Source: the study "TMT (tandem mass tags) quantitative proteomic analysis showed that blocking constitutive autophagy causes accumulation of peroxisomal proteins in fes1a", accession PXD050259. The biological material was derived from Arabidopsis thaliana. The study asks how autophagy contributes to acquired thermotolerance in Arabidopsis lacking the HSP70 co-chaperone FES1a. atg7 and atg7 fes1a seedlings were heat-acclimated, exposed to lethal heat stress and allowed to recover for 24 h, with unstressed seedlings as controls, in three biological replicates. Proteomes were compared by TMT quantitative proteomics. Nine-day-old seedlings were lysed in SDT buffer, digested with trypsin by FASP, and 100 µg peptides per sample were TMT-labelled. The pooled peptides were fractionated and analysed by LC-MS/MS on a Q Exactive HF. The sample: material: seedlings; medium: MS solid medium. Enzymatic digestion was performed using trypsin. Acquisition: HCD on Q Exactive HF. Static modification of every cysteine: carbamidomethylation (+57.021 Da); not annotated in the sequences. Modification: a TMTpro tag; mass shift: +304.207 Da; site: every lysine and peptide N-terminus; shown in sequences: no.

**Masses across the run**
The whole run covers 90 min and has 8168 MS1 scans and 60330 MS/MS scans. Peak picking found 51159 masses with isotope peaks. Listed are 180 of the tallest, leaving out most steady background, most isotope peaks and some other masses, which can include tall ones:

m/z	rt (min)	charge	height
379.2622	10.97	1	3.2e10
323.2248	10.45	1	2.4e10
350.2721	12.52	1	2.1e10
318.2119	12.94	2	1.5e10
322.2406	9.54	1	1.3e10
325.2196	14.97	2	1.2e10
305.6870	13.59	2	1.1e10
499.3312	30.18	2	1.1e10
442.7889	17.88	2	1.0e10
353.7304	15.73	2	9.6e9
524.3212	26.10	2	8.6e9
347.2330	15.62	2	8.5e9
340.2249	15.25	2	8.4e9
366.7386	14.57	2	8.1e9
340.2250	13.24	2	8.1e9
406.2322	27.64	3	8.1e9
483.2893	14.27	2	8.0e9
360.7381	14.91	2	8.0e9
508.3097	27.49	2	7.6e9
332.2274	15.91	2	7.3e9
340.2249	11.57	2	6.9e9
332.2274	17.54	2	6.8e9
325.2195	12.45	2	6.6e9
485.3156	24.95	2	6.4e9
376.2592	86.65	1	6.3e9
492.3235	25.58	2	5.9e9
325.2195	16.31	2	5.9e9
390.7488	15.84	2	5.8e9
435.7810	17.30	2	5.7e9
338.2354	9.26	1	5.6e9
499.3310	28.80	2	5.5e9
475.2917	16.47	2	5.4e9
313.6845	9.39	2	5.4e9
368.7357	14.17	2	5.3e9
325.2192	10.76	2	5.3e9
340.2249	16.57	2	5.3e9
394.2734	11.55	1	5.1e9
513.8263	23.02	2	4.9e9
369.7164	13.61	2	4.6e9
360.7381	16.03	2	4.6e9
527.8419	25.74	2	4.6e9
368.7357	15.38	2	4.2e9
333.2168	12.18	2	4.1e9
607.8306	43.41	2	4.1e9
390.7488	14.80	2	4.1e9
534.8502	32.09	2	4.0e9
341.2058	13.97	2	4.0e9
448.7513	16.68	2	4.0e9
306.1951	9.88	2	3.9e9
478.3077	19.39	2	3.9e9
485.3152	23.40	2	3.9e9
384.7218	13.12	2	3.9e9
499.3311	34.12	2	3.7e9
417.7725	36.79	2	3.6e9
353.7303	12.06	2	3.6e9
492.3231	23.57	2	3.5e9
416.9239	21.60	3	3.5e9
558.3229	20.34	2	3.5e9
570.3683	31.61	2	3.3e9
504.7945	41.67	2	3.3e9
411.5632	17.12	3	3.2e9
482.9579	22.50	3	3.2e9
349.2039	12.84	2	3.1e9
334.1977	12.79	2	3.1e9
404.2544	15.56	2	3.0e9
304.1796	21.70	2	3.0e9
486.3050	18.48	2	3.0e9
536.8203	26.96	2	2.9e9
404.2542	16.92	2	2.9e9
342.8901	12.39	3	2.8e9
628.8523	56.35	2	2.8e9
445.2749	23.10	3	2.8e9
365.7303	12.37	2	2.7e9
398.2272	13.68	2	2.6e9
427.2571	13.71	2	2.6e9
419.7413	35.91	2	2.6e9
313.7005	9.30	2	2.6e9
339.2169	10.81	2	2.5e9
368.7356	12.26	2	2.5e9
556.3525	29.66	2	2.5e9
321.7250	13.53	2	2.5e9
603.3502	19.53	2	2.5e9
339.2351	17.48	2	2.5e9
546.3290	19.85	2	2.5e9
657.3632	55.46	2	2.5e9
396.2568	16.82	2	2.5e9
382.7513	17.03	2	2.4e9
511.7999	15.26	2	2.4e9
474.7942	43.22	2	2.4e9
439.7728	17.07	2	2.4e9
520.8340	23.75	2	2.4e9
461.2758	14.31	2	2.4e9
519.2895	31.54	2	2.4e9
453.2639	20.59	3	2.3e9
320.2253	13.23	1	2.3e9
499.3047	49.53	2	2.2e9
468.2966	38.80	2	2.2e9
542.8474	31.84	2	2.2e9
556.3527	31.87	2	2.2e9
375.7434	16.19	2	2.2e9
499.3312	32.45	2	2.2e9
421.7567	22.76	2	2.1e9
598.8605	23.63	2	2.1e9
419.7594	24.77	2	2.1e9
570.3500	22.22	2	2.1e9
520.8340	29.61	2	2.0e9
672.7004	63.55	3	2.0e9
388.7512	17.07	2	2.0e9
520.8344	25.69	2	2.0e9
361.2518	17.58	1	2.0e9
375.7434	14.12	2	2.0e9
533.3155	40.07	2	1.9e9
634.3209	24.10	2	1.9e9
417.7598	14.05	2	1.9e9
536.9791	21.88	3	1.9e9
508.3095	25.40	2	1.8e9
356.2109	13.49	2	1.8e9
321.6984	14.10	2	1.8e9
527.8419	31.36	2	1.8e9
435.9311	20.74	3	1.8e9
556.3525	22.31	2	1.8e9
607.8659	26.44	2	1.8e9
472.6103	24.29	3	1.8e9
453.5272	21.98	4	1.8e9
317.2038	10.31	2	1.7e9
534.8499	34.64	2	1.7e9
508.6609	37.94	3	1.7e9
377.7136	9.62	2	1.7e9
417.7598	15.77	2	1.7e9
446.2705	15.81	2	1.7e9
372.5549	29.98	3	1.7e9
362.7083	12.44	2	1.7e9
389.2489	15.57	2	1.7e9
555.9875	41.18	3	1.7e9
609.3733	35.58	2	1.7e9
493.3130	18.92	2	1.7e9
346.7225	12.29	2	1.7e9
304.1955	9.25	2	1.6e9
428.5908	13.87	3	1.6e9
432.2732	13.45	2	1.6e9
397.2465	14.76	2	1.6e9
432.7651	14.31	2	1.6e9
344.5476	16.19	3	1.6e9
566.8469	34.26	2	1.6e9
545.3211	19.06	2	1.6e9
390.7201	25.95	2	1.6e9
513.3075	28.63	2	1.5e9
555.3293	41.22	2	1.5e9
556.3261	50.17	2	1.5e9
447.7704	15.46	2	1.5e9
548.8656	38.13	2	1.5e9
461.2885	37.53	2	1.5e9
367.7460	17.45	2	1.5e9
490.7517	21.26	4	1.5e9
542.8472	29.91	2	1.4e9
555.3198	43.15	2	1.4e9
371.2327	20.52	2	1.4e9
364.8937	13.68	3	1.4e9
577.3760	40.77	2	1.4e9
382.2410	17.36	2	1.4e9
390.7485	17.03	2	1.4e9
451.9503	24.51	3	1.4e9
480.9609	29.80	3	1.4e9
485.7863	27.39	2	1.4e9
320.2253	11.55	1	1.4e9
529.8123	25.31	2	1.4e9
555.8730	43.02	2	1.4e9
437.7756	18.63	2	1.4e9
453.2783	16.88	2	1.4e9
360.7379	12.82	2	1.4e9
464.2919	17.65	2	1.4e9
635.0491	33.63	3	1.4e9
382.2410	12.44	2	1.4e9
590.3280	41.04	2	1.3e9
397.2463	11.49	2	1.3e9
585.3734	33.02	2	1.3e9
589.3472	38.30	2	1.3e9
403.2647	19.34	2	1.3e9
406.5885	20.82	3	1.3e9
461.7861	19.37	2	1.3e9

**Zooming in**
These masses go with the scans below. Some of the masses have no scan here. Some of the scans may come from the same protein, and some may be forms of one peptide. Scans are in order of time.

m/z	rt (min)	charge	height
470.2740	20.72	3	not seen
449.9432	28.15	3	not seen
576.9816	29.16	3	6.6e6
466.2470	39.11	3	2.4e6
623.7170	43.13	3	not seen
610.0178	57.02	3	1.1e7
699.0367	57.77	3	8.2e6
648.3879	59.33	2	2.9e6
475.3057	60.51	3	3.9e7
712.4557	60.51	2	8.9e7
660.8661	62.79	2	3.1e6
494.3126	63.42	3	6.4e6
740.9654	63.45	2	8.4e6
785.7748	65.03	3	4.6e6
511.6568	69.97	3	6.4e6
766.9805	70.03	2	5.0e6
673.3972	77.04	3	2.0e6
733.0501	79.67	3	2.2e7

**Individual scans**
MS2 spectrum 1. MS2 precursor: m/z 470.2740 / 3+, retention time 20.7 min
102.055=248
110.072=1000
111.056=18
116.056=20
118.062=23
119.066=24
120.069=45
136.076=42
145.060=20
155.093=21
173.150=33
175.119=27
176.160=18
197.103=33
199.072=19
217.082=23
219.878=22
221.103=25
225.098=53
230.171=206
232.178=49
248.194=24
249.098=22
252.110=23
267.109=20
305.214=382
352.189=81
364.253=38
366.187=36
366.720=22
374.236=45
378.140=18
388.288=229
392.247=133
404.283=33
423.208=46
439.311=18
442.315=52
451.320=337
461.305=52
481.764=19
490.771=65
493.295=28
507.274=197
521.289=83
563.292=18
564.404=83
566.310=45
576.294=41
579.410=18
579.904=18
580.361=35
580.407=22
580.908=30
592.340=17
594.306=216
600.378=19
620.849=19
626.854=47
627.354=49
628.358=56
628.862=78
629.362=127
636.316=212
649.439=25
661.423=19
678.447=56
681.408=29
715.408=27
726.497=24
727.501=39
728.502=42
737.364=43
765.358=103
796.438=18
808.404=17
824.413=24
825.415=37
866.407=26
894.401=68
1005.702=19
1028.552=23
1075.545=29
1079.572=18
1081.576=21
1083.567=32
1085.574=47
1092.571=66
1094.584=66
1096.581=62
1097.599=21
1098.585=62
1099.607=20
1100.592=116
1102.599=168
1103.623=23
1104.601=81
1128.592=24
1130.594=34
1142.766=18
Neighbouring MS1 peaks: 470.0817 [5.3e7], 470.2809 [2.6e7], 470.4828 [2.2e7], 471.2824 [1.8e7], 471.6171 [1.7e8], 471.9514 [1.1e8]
Peak identities:
ion	m/z
y1 +K	451.320
y2 +L	564.404
y3 +N	678.447
b1 +S	392.247
b2 +D	507.274
b3 +S	594.306
b4^2 +H	366.187
b5^2 +N	423.208
y3-NH3	661.423
b3-H2O	576.294
a1	364.253
a3	566.310
immonium H	110.072
tag ion	305.214
Rank 1: SDSHNLK (confidence 90%)

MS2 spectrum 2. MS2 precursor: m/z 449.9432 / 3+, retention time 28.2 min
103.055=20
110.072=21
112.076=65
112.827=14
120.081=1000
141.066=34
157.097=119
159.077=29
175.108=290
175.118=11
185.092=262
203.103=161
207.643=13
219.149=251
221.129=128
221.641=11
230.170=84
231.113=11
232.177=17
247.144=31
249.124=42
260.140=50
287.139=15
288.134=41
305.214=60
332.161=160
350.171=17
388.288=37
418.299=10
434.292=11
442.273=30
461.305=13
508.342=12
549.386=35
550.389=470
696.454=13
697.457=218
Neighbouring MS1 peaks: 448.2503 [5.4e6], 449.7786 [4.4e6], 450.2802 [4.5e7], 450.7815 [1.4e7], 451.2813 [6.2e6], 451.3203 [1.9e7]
Peak identities: nothing assigned
Rank 1: no confident match

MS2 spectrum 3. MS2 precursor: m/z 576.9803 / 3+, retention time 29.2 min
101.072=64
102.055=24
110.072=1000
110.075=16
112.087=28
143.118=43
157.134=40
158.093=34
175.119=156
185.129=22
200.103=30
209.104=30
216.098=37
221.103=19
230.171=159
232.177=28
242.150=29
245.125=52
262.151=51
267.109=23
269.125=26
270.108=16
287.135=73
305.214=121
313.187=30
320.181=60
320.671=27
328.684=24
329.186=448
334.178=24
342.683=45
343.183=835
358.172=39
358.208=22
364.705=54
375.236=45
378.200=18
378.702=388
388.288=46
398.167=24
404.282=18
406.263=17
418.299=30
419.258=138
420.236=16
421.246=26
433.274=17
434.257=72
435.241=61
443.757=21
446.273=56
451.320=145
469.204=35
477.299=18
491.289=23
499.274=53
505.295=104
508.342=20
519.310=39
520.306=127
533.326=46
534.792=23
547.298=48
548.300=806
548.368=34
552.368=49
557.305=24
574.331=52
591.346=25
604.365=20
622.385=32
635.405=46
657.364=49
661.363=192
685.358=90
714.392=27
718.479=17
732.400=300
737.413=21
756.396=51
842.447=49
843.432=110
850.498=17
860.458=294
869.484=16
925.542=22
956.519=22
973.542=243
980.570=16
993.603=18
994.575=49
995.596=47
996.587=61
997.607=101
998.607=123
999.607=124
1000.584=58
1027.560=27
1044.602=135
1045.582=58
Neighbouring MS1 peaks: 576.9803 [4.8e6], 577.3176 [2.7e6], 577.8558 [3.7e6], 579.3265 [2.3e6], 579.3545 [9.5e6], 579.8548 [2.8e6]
Peak identities:
ion	m/z
y1 +R	175.119
y2 +S	262.151
y3 +L	375.236
y4 +A	446.273
y5 +Q	574.331
y6 +S	661.363
y7 +A	732.400
y8 +Q	860.458
y9 +L	973.542
b1 +N	419.258
b2 +E	548.300
b3 +H	685.358
b3^2	343.183
b4 +A	756.396
b4^2	378.702
b5 +L	869.484
b5^2	435.241
b6^2 +Q	499.274
b7^2 +A	534.792
y1-NH3	158.093
y2-NH3	245.125
y3-NH3	358.208
y5-NH3	557.305
y7-H2O	714.392
y8-H2O	842.447
y8-NH3	843.432
y9-NH3	956.519
y10-NH3	1027.560
b3-H2O^2	334.178
a2	520.306
a3	657.364
int AL-CO	157.134
int AL	185.129
int QA	200.103
int HA	209.104
int SQ	216.098
int LQ	242.150
int EH	267.109
int QAS-H2O	269.125
int QAS	287.135
int ALQ	313.187
int ASQA	358.172
immonium Q	101.072
immonium E	102.055
immonium H	110.072
immonium R-NH3	112.087
tag ion	305.214
Rank 1: NEHALQASQALSR (confidence 99%)

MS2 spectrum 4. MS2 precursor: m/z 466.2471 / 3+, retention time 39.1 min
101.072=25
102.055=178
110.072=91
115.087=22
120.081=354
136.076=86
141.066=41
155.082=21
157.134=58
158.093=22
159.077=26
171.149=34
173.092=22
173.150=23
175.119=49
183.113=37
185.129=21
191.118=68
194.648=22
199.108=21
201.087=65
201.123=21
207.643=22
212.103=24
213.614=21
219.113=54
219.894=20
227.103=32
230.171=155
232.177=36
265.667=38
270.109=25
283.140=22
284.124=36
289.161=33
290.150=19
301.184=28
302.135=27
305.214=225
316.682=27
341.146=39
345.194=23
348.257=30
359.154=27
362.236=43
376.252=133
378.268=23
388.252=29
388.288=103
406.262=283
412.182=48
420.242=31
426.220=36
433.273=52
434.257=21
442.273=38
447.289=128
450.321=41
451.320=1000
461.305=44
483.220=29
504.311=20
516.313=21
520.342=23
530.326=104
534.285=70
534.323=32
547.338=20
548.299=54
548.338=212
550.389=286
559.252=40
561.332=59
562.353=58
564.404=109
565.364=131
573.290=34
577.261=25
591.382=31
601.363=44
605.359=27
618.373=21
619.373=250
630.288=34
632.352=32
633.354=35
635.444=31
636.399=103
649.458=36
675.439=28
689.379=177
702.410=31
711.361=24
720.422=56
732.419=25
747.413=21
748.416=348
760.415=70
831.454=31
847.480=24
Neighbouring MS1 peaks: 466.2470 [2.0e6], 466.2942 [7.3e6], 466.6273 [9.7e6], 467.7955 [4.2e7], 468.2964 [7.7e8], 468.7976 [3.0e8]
Peak identities:
ion	m/z
y1 +R	175.119
y3 +GG	289.161
y4 +H	426.220
y4^2	213.614
y5 +F	573.290
b1 +Q	433.273
b2 +D	548.299
b3 +Y	711.361
y1-NH3	158.093
immonium Q	101.072
immonium H	110.072
immonium F	120.081
immonium Y	136.076
tag ion	305.214
Rank 1: QDYIFHGGR (confidence 75%); none of these (confidence 25%)
Another precursor seems to contribute: TPEGAALK [z=3] - y1 451.320, y2 564.404, b3 632.352, y3 635.444, b4 689.379, b5 760.415, b6 831.454

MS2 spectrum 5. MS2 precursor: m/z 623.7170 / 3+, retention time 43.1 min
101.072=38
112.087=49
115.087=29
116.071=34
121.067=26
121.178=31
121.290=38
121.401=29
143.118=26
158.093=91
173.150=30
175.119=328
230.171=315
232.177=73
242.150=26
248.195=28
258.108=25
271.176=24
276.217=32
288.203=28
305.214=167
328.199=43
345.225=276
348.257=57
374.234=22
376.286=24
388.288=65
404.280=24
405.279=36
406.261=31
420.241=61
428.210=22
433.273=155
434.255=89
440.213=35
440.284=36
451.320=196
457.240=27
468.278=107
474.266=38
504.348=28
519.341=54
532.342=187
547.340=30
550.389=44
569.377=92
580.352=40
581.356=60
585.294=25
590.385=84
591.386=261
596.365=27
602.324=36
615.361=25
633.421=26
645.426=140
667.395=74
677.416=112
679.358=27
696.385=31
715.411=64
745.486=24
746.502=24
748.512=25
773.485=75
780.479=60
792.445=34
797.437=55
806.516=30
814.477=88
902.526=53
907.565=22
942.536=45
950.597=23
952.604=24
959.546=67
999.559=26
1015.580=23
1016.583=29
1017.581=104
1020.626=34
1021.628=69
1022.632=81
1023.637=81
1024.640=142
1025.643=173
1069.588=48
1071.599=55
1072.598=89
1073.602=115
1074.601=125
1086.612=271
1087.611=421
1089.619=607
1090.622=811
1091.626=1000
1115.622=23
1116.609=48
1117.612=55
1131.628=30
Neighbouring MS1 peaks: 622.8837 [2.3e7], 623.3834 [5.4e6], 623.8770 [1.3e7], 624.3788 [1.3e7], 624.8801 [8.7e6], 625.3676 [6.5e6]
Peak identities:
ion	m/z
y1 +K	451.320
y3 +PE	677.416
y4 +D	792.445
y7 +PEI	1131.628
b5^2	596.365
tag ion	305.214
Rank 1: KPEIDPEK at M+1 (confidence 55%); none of these (confidence 45%)

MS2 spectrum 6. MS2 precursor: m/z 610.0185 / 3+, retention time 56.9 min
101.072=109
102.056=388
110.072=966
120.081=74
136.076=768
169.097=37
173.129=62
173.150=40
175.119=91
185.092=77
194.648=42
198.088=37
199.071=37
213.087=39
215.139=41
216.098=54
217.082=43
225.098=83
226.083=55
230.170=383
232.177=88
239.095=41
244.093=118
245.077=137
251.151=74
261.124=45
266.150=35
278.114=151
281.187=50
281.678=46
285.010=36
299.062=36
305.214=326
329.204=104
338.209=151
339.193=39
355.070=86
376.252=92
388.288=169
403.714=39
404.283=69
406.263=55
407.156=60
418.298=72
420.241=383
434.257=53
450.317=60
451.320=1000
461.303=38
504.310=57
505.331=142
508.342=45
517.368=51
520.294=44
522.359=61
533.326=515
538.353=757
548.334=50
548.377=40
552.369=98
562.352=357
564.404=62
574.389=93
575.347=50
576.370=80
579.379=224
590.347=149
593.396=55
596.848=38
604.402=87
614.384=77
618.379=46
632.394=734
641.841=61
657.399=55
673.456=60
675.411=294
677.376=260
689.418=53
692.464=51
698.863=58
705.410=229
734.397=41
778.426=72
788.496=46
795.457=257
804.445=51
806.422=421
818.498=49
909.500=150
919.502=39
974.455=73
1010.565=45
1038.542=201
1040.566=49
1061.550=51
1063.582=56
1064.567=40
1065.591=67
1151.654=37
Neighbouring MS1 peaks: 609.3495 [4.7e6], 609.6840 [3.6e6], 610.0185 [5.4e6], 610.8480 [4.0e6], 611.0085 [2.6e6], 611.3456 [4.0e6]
Peak identities:
ion	m/z
y1 +K	451.320
y2 +S	538.353
y3 +H	675.411
y3^2	338.209
y4 +L	788.496
b1 +D	420.241
b2 +L	533.326
b3 +V	632.394
b4 +Y	795.457
b5 +N	909.500
b6 +E	1038.542
y3-H2O	657.399
y3-H2O^2	329.204
b3-H2O	614.384
a2	505.331
a3	604.402
int NE-CO	216.098
int HS	225.098
int NE-H2O	226.083
int NE	244.093
int LH	251.151
int YN	278.114
int YNE	407.156
immonium E	102.056
immonium H	110.072
immonium Y	136.076
tag ion	305.214
Rank 1: DLVYNELHSK at M+2 (confidence 99%)

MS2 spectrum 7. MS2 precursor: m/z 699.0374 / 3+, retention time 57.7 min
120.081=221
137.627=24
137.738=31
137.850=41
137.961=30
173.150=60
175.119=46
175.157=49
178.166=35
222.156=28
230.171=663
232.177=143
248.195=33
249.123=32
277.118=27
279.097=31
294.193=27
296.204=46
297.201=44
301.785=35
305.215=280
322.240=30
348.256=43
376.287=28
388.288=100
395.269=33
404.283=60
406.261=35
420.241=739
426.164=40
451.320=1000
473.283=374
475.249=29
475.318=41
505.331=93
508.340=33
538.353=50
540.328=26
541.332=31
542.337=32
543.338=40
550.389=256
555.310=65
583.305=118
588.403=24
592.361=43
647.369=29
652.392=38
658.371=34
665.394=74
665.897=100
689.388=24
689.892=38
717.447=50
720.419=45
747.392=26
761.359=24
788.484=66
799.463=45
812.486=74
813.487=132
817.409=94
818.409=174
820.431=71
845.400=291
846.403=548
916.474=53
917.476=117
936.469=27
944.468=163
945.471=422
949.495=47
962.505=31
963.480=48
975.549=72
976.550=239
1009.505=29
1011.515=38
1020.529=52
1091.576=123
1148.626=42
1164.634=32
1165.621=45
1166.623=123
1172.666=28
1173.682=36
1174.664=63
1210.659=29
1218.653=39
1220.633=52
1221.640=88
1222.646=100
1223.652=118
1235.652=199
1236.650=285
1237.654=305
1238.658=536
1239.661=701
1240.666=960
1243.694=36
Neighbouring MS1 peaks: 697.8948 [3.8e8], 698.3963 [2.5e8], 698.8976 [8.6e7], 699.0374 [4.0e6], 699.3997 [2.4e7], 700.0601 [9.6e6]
Peak identities:
ion	m/z
y1 +K	451.320
y2 +S	538.353
y3 +N	652.392
y4 +F	799.463
b1 +T	406.261
b2 +V	505.331
b3 +S	592.361
b4 +Q	720.419
b6 +ND	949.495
b7 +A	1020.529
immonium F	120.081
tag ion	305.215
Rank 1: TVSQNDAFEFNSK (confidence 90%)

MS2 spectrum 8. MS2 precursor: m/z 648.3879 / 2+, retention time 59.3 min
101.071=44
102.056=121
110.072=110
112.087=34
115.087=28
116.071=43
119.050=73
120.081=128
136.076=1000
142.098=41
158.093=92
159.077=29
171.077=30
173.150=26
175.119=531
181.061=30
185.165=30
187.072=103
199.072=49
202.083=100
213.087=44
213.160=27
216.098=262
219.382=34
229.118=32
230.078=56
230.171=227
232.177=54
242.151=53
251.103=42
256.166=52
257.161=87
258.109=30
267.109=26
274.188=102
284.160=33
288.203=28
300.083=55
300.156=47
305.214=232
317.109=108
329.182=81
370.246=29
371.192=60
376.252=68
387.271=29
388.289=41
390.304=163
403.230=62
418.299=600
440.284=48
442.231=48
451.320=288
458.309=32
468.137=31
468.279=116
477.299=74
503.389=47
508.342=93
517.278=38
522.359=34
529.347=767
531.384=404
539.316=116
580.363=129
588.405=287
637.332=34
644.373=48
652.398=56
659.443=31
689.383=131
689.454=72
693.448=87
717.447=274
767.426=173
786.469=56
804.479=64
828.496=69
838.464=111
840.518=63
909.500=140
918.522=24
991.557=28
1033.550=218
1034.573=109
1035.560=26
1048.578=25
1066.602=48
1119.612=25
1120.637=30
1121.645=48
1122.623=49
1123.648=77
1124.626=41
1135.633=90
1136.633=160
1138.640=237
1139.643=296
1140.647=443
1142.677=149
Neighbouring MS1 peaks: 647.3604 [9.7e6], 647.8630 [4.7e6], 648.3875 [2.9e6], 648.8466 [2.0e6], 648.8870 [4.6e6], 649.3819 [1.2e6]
Peak identities:
ion	m/z
y1 +R	175.119
y2 +V	274.188
y3 +I	387.271
y4 +A	458.309
y5 +A	529.347
y6 +D	644.373
y8 +AI	828.496
b1 +Y	468.279
b2 +A	539.316
b3 +I	652.398
b4 +D	767.426
b5 +A	838.464
b6 +A	909.500
b8 +IV	1121.645
y1-NH3	158.093
y2-NH3	257.161
y3-NH3	370.246
a1	440.284
int AAI	256.166
int DAA	258.109
int AID	300.156
int AIDA	371.192
immonium R-NH3	112.087
immonium Y	136.076
tag ion	305.214
Rank 1: YAIDAAIVR (confidence 80%); YAIDAALVR (confidence 20%)
These differ only by I and L, which have the same mass.

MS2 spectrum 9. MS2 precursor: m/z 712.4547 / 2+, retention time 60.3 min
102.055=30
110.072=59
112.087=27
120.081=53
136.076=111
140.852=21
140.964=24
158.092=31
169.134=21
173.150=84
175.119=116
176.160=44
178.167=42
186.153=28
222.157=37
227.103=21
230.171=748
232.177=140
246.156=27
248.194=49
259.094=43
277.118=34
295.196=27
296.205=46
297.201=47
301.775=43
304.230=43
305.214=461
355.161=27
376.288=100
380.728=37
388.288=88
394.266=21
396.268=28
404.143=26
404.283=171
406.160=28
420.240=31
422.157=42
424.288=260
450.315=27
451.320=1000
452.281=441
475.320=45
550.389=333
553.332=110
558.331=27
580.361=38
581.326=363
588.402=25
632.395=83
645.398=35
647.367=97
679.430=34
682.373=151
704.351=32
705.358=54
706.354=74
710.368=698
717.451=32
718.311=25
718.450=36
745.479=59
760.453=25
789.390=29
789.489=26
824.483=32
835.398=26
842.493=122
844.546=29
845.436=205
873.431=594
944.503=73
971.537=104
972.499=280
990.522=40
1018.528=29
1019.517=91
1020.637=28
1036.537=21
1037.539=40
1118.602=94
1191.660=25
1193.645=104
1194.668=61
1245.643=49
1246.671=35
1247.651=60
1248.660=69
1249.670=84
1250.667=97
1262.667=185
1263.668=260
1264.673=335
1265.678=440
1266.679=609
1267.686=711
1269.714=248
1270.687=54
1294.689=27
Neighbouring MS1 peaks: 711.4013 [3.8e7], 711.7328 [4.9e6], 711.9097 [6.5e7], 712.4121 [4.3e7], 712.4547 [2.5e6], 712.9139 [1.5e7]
Peak identities:
ion	m/z
y1 +K	451.320
y2 +E	580.361
y3 +V	679.430
b1 +V	404.283
b3 +VE	632.395
b4 +I	745.479
b5 +V	844.546
y5-H2O^2	452.281
a1	376.288
immonium E	102.055
tag ion	305.214
Rank 1: VVEIVEK (confidence 90%)
Another precursor seems to contribute: VALEACVQAR [z=2] - y1 175.119, y2 246.156, b2 475.320, b3 588.402, y6 704.351, b4 717.451, b9 1246.671

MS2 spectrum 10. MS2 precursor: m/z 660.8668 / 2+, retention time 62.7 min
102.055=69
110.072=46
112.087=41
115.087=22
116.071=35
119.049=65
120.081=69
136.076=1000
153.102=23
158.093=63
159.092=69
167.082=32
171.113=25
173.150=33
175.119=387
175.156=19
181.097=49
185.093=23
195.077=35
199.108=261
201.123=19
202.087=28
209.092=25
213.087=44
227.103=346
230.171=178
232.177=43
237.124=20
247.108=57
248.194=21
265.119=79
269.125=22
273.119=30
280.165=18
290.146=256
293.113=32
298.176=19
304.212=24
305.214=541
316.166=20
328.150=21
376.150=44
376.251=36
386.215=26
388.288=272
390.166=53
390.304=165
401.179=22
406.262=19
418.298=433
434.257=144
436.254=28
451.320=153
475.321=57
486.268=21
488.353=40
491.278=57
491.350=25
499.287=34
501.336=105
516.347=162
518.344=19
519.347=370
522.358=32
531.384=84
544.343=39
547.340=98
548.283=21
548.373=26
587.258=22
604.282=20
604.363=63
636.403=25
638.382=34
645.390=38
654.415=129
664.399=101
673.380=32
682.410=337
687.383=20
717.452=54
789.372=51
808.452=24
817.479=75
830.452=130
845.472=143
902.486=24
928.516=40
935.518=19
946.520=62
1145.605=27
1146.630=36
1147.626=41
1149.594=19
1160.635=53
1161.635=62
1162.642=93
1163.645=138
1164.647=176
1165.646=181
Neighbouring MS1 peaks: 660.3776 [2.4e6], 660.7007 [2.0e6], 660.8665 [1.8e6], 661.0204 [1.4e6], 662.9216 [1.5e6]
Peak identities:
ion	m/z
y1 +R	175.119
y4 +WNE	604.282
y6 +LI	830.452
b1 +A	376.251
b2 +D	491.278
b3 +L	604.363
b4 +I	717.452
y1-NH3	158.093
y3-NH3	401.179
y4-NH3	587.258
immonium E	102.055
immonium R-NH3	112.087
immonium W	159.092
tag ion	305.214
Rank 1: ADLIWNER (confidence 90%)

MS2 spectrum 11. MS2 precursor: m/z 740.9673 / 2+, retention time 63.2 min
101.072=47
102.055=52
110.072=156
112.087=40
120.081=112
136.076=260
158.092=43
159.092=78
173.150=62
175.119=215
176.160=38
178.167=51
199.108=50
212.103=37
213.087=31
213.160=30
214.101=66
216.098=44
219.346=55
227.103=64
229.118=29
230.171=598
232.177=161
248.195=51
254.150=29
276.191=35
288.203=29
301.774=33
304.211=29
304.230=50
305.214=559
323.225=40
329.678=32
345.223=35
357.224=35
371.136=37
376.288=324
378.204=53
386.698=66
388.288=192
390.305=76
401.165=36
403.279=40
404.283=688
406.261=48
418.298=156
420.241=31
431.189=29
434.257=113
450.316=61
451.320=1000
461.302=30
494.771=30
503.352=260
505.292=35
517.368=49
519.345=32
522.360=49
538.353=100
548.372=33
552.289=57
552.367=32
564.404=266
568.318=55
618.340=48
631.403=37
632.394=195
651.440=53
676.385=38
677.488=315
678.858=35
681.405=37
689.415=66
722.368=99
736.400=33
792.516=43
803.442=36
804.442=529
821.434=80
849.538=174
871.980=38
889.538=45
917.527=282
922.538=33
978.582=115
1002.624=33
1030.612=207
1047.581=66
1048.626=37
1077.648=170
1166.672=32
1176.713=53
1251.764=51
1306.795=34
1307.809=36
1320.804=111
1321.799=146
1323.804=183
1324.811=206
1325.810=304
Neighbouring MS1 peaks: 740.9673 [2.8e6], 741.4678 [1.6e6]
Peak identities:
ion	m/z
y1 +K	451.320
y2 +L	564.404
y3 +L	677.488
y4 +D	792.516
y5 +G	849.538
y6 +E	978.582
y7 +V	1077.648
b1 +V	404.283
b2 +V	503.352
b3 +E	632.394
b4 +G	689.415
b5 +D	804.442
b6 +L	917.527
b7 +L	1030.612
a1	376.288
a6	889.538
int VE	229.118
int VEGD	401.165
immonium E	102.055
tag ion	305.214
Rank 1: VVEGDLLK (confidence 99%)

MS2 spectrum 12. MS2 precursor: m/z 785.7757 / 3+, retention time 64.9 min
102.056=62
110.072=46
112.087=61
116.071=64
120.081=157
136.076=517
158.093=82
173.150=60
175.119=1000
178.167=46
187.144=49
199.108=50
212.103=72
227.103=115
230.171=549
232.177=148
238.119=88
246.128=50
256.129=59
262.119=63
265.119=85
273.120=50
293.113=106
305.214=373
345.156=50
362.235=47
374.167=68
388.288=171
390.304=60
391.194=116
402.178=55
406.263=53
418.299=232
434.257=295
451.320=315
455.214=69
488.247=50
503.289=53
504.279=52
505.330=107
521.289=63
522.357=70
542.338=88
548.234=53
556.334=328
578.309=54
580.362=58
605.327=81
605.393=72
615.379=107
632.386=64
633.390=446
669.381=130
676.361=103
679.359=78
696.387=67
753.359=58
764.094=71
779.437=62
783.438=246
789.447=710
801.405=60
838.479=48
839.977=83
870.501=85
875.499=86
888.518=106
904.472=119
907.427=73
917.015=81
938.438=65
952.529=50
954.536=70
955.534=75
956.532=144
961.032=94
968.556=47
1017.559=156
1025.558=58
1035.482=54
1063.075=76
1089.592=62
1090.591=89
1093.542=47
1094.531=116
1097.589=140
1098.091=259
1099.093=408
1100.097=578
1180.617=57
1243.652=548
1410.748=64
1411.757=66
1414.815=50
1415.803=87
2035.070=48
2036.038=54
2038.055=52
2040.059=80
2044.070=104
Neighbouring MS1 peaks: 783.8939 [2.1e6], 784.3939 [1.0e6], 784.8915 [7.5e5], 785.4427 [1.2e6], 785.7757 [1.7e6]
Peak identities:
ion	m/z
y1 +R	175.119
y3 +TD	391.194
y4 +I	504.279
y5 +T	605.327
y6 +A	676.361
y7 +L	789.447
y8 +D	904.472
y9 +I	1017.559
y11 +PE	1243.652
y12^2 +K	838.479
y15^2 +SGT	961.032
b1 +E	434.257
b2 +S	521.289
b3 +G	578.309
b4 +T	679.359
b5^2 +K	556.334
b7^2 +PE	669.381
b9^2 +ID	783.438
b10^2 +L	839.977
b11^2 +A	875.499
y1-NH3	158.093
y2-NH3	273.120
y3-NH3	374.167
b12-H2O^2	917.015
a1	406.263
parent-H2O^3	779.437
int PEID	455.214
immonium E	102.056
immonium R-NH3	112.087
tag ion	305.214
Rank 1: ESGTKPEIDLATITDR at M+1 (confidence 99%)

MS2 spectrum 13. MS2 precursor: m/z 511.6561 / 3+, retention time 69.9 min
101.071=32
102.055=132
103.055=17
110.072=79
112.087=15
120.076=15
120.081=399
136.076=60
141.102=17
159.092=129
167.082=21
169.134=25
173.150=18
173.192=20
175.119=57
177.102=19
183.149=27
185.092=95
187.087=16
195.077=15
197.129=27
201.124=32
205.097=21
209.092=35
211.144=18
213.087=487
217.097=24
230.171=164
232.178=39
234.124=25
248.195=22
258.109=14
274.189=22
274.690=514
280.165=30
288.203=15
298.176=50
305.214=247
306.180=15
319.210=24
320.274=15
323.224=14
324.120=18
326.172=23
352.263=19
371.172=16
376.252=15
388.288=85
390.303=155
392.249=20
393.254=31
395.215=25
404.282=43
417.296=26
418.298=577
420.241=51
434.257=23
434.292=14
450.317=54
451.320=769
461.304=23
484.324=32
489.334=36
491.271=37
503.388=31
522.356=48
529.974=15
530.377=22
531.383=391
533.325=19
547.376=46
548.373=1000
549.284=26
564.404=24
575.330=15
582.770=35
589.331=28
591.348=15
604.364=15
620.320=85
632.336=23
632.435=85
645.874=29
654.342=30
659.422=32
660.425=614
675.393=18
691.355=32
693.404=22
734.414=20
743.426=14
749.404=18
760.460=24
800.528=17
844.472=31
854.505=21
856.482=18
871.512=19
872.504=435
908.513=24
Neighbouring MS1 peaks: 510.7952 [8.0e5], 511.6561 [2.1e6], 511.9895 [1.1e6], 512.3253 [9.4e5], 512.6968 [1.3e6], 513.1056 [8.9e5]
Peak identities:
ion	m/z
y1 +K	451.320
y2 +P	548.373
y2^2	274.690
b1 +L	418.298
b2 +L	531.383
b3 +E	660.425
b5 +PD	872.504
y1-NH3	434.292
a1	390.303
a2	503.388
a3	632.435
int IP-CO	183.149
int PD-CO	185.092
int IP	211.144
int PD	213.087
int PDI	326.172
immonium E	102.055
tag ion	305.214
Rank 1: LLEPDIPK (confidence 95%)

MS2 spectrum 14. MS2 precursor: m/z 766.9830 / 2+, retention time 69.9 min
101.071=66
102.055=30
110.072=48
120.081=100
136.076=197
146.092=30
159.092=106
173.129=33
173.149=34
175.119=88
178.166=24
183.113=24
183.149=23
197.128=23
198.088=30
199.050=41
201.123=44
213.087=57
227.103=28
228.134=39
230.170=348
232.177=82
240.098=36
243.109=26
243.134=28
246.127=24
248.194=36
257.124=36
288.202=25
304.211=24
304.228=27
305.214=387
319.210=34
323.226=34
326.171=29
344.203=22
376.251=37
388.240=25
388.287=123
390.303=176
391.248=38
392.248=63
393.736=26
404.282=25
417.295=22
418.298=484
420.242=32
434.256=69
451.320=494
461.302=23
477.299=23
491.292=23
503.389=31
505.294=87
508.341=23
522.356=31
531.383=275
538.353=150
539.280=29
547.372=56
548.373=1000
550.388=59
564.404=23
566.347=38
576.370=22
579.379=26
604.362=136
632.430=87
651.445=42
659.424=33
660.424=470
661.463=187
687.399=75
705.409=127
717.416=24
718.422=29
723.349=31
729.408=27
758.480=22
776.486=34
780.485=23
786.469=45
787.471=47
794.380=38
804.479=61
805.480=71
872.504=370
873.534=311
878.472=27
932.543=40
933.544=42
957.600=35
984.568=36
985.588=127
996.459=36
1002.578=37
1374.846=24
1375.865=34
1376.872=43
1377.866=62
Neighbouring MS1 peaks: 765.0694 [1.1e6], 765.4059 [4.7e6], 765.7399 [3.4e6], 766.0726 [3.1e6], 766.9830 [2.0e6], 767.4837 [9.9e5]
Same neutral mass as scan 13, in a different charge state and at about the same time. The peaks in common include scan 13's b1, b2, b3, b5, y1 and y2.
Peak identities:
ion	m/z
y1 +K	451.320
y2 +P	548.373
y3 +I	661.463
y4 +D	776.486
y5 +P	873.534
y6 +E	1002.578
b1 +L	418.298
b2 +L	531.383
b3 +E	660.424
b5 +PD	872.504
b6 +I	985.588
y6-H2O	984.568
a1	390.303
a2	503.389
a3	632.430
a6	957.600
int PD	213.087
int EP	227.103
int LE	243.134
int PDI	326.171
immonium E	102.055
tag ion	305.214
Rank 1: LLEPDIPK (confidence 99%)

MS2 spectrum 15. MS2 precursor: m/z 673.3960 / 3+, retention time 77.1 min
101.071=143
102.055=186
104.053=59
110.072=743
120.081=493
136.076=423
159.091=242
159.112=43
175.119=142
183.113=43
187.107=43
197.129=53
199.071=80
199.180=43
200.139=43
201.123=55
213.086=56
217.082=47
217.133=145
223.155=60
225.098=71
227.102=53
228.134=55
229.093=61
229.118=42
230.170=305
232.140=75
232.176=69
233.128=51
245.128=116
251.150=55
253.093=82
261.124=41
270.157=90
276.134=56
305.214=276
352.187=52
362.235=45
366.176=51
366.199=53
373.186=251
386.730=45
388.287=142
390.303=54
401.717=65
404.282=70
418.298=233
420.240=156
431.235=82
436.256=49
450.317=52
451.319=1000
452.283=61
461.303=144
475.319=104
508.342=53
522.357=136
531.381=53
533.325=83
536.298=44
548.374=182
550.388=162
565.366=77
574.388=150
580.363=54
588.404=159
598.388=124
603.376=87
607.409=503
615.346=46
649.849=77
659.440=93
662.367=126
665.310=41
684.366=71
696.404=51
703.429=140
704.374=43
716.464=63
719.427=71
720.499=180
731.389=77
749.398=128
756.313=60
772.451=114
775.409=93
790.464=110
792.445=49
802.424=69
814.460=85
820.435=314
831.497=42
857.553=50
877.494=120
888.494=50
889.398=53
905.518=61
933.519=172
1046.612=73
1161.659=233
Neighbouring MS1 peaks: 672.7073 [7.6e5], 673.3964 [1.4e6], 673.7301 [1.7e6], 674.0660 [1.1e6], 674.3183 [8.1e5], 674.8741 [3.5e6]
Peak identities:
ion	m/z
y1 +K	451.319
y2 +V	550.388
y3 +G	607.409
y4 +L	720.499
y5 +H	857.553
b1 +D	420.240
b2 +I	533.325
b3 +E	662.367
b4 +S	749.398
b5 +A	820.435
b6 +L	933.519
b7 +L	1046.612
b9^2 +DH	649.849
b4-H2O	731.389
b5-H2O	802.424
a5	792.445
int LDH	366.176
immonium E	102.055
immonium H	110.072
tag ion	305.214
Rank 1: DIESALLDHLGVK (confidence 99%)

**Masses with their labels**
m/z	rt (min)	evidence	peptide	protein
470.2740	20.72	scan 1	SDSHNLK	At1g31730
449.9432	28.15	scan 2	unknown	-
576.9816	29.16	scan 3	NEHALQASQALSR	GRV2
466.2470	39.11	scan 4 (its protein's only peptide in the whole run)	QDYIFHGGR (uncertain)	At5g51140, if the peptide is right (rests on one peptide)
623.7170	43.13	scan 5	KPEIDPEK at M+1 (uncertain)	At1g31730, if the peptide is right
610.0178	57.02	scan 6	DLVYNELHSK at M+2	Cullin-1 (A0A7G2EVP4)
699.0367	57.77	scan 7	TVSQNDAFEFNSK	Cullin-1 (A0A7G2EVP4)
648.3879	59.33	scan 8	YAIDAAIVR (I or L uncertain)	Cullin-1 (A0A7G2EVP4) (or a close relative)
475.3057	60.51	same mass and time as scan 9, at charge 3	VVEIVEK	Cullin-1 (A0A7G2EVP4)
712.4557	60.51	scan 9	VVEIVEK	Cullin-1 (A0A7G2EVP4)
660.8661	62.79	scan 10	ADLIWNER	GRV2
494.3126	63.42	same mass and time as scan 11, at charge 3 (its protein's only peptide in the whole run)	VVEGDLLK	Bet v I/Major latex protein domain-containing protein (A0A5S9WR96) (rests on one peptide)
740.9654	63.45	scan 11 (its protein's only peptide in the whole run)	VVEGDLLK	Bet v I/Major latex protein domain-containing protein (A0A5S9WR96) (rests on one peptide)
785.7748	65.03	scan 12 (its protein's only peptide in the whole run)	ESGTKPEIDLATITDR at M+1	GID8 (rests on one peptide)
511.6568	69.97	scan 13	LLEPDIPK	At1g31730
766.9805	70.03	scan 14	LLEPDIPK	At1g31730
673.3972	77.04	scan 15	DIESALLDHLGVK	Cullin-1 (A0A7G2EVP4)
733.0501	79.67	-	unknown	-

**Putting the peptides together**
- Scans 1, 13 and 14: 2 peptides of AP-4 complex subunit epsilon (At1g31730, Q8L7A9). These scans cover residues 56-63 and 336-342 of its 938 residues. Scan 5 may belong here too.
- Scans 3 and 10: 2 peptides of DnaJ homolog subfamily C GRV2 (GRV2, F4IVL6). These scans cover residues 917-924 and 1800-1812 of its 2554 residues.
- Scans 6, 7, 8, 9 and 15: 5 peptides of Cullin-1 (AT9943_LOCUS14653, A0A7G2EVP4). These scans cover residues 138-147, 628-640, 671-679, 894-906 and 958-964 of its 1007 residues. 1 of the peptides could also come from a close relative.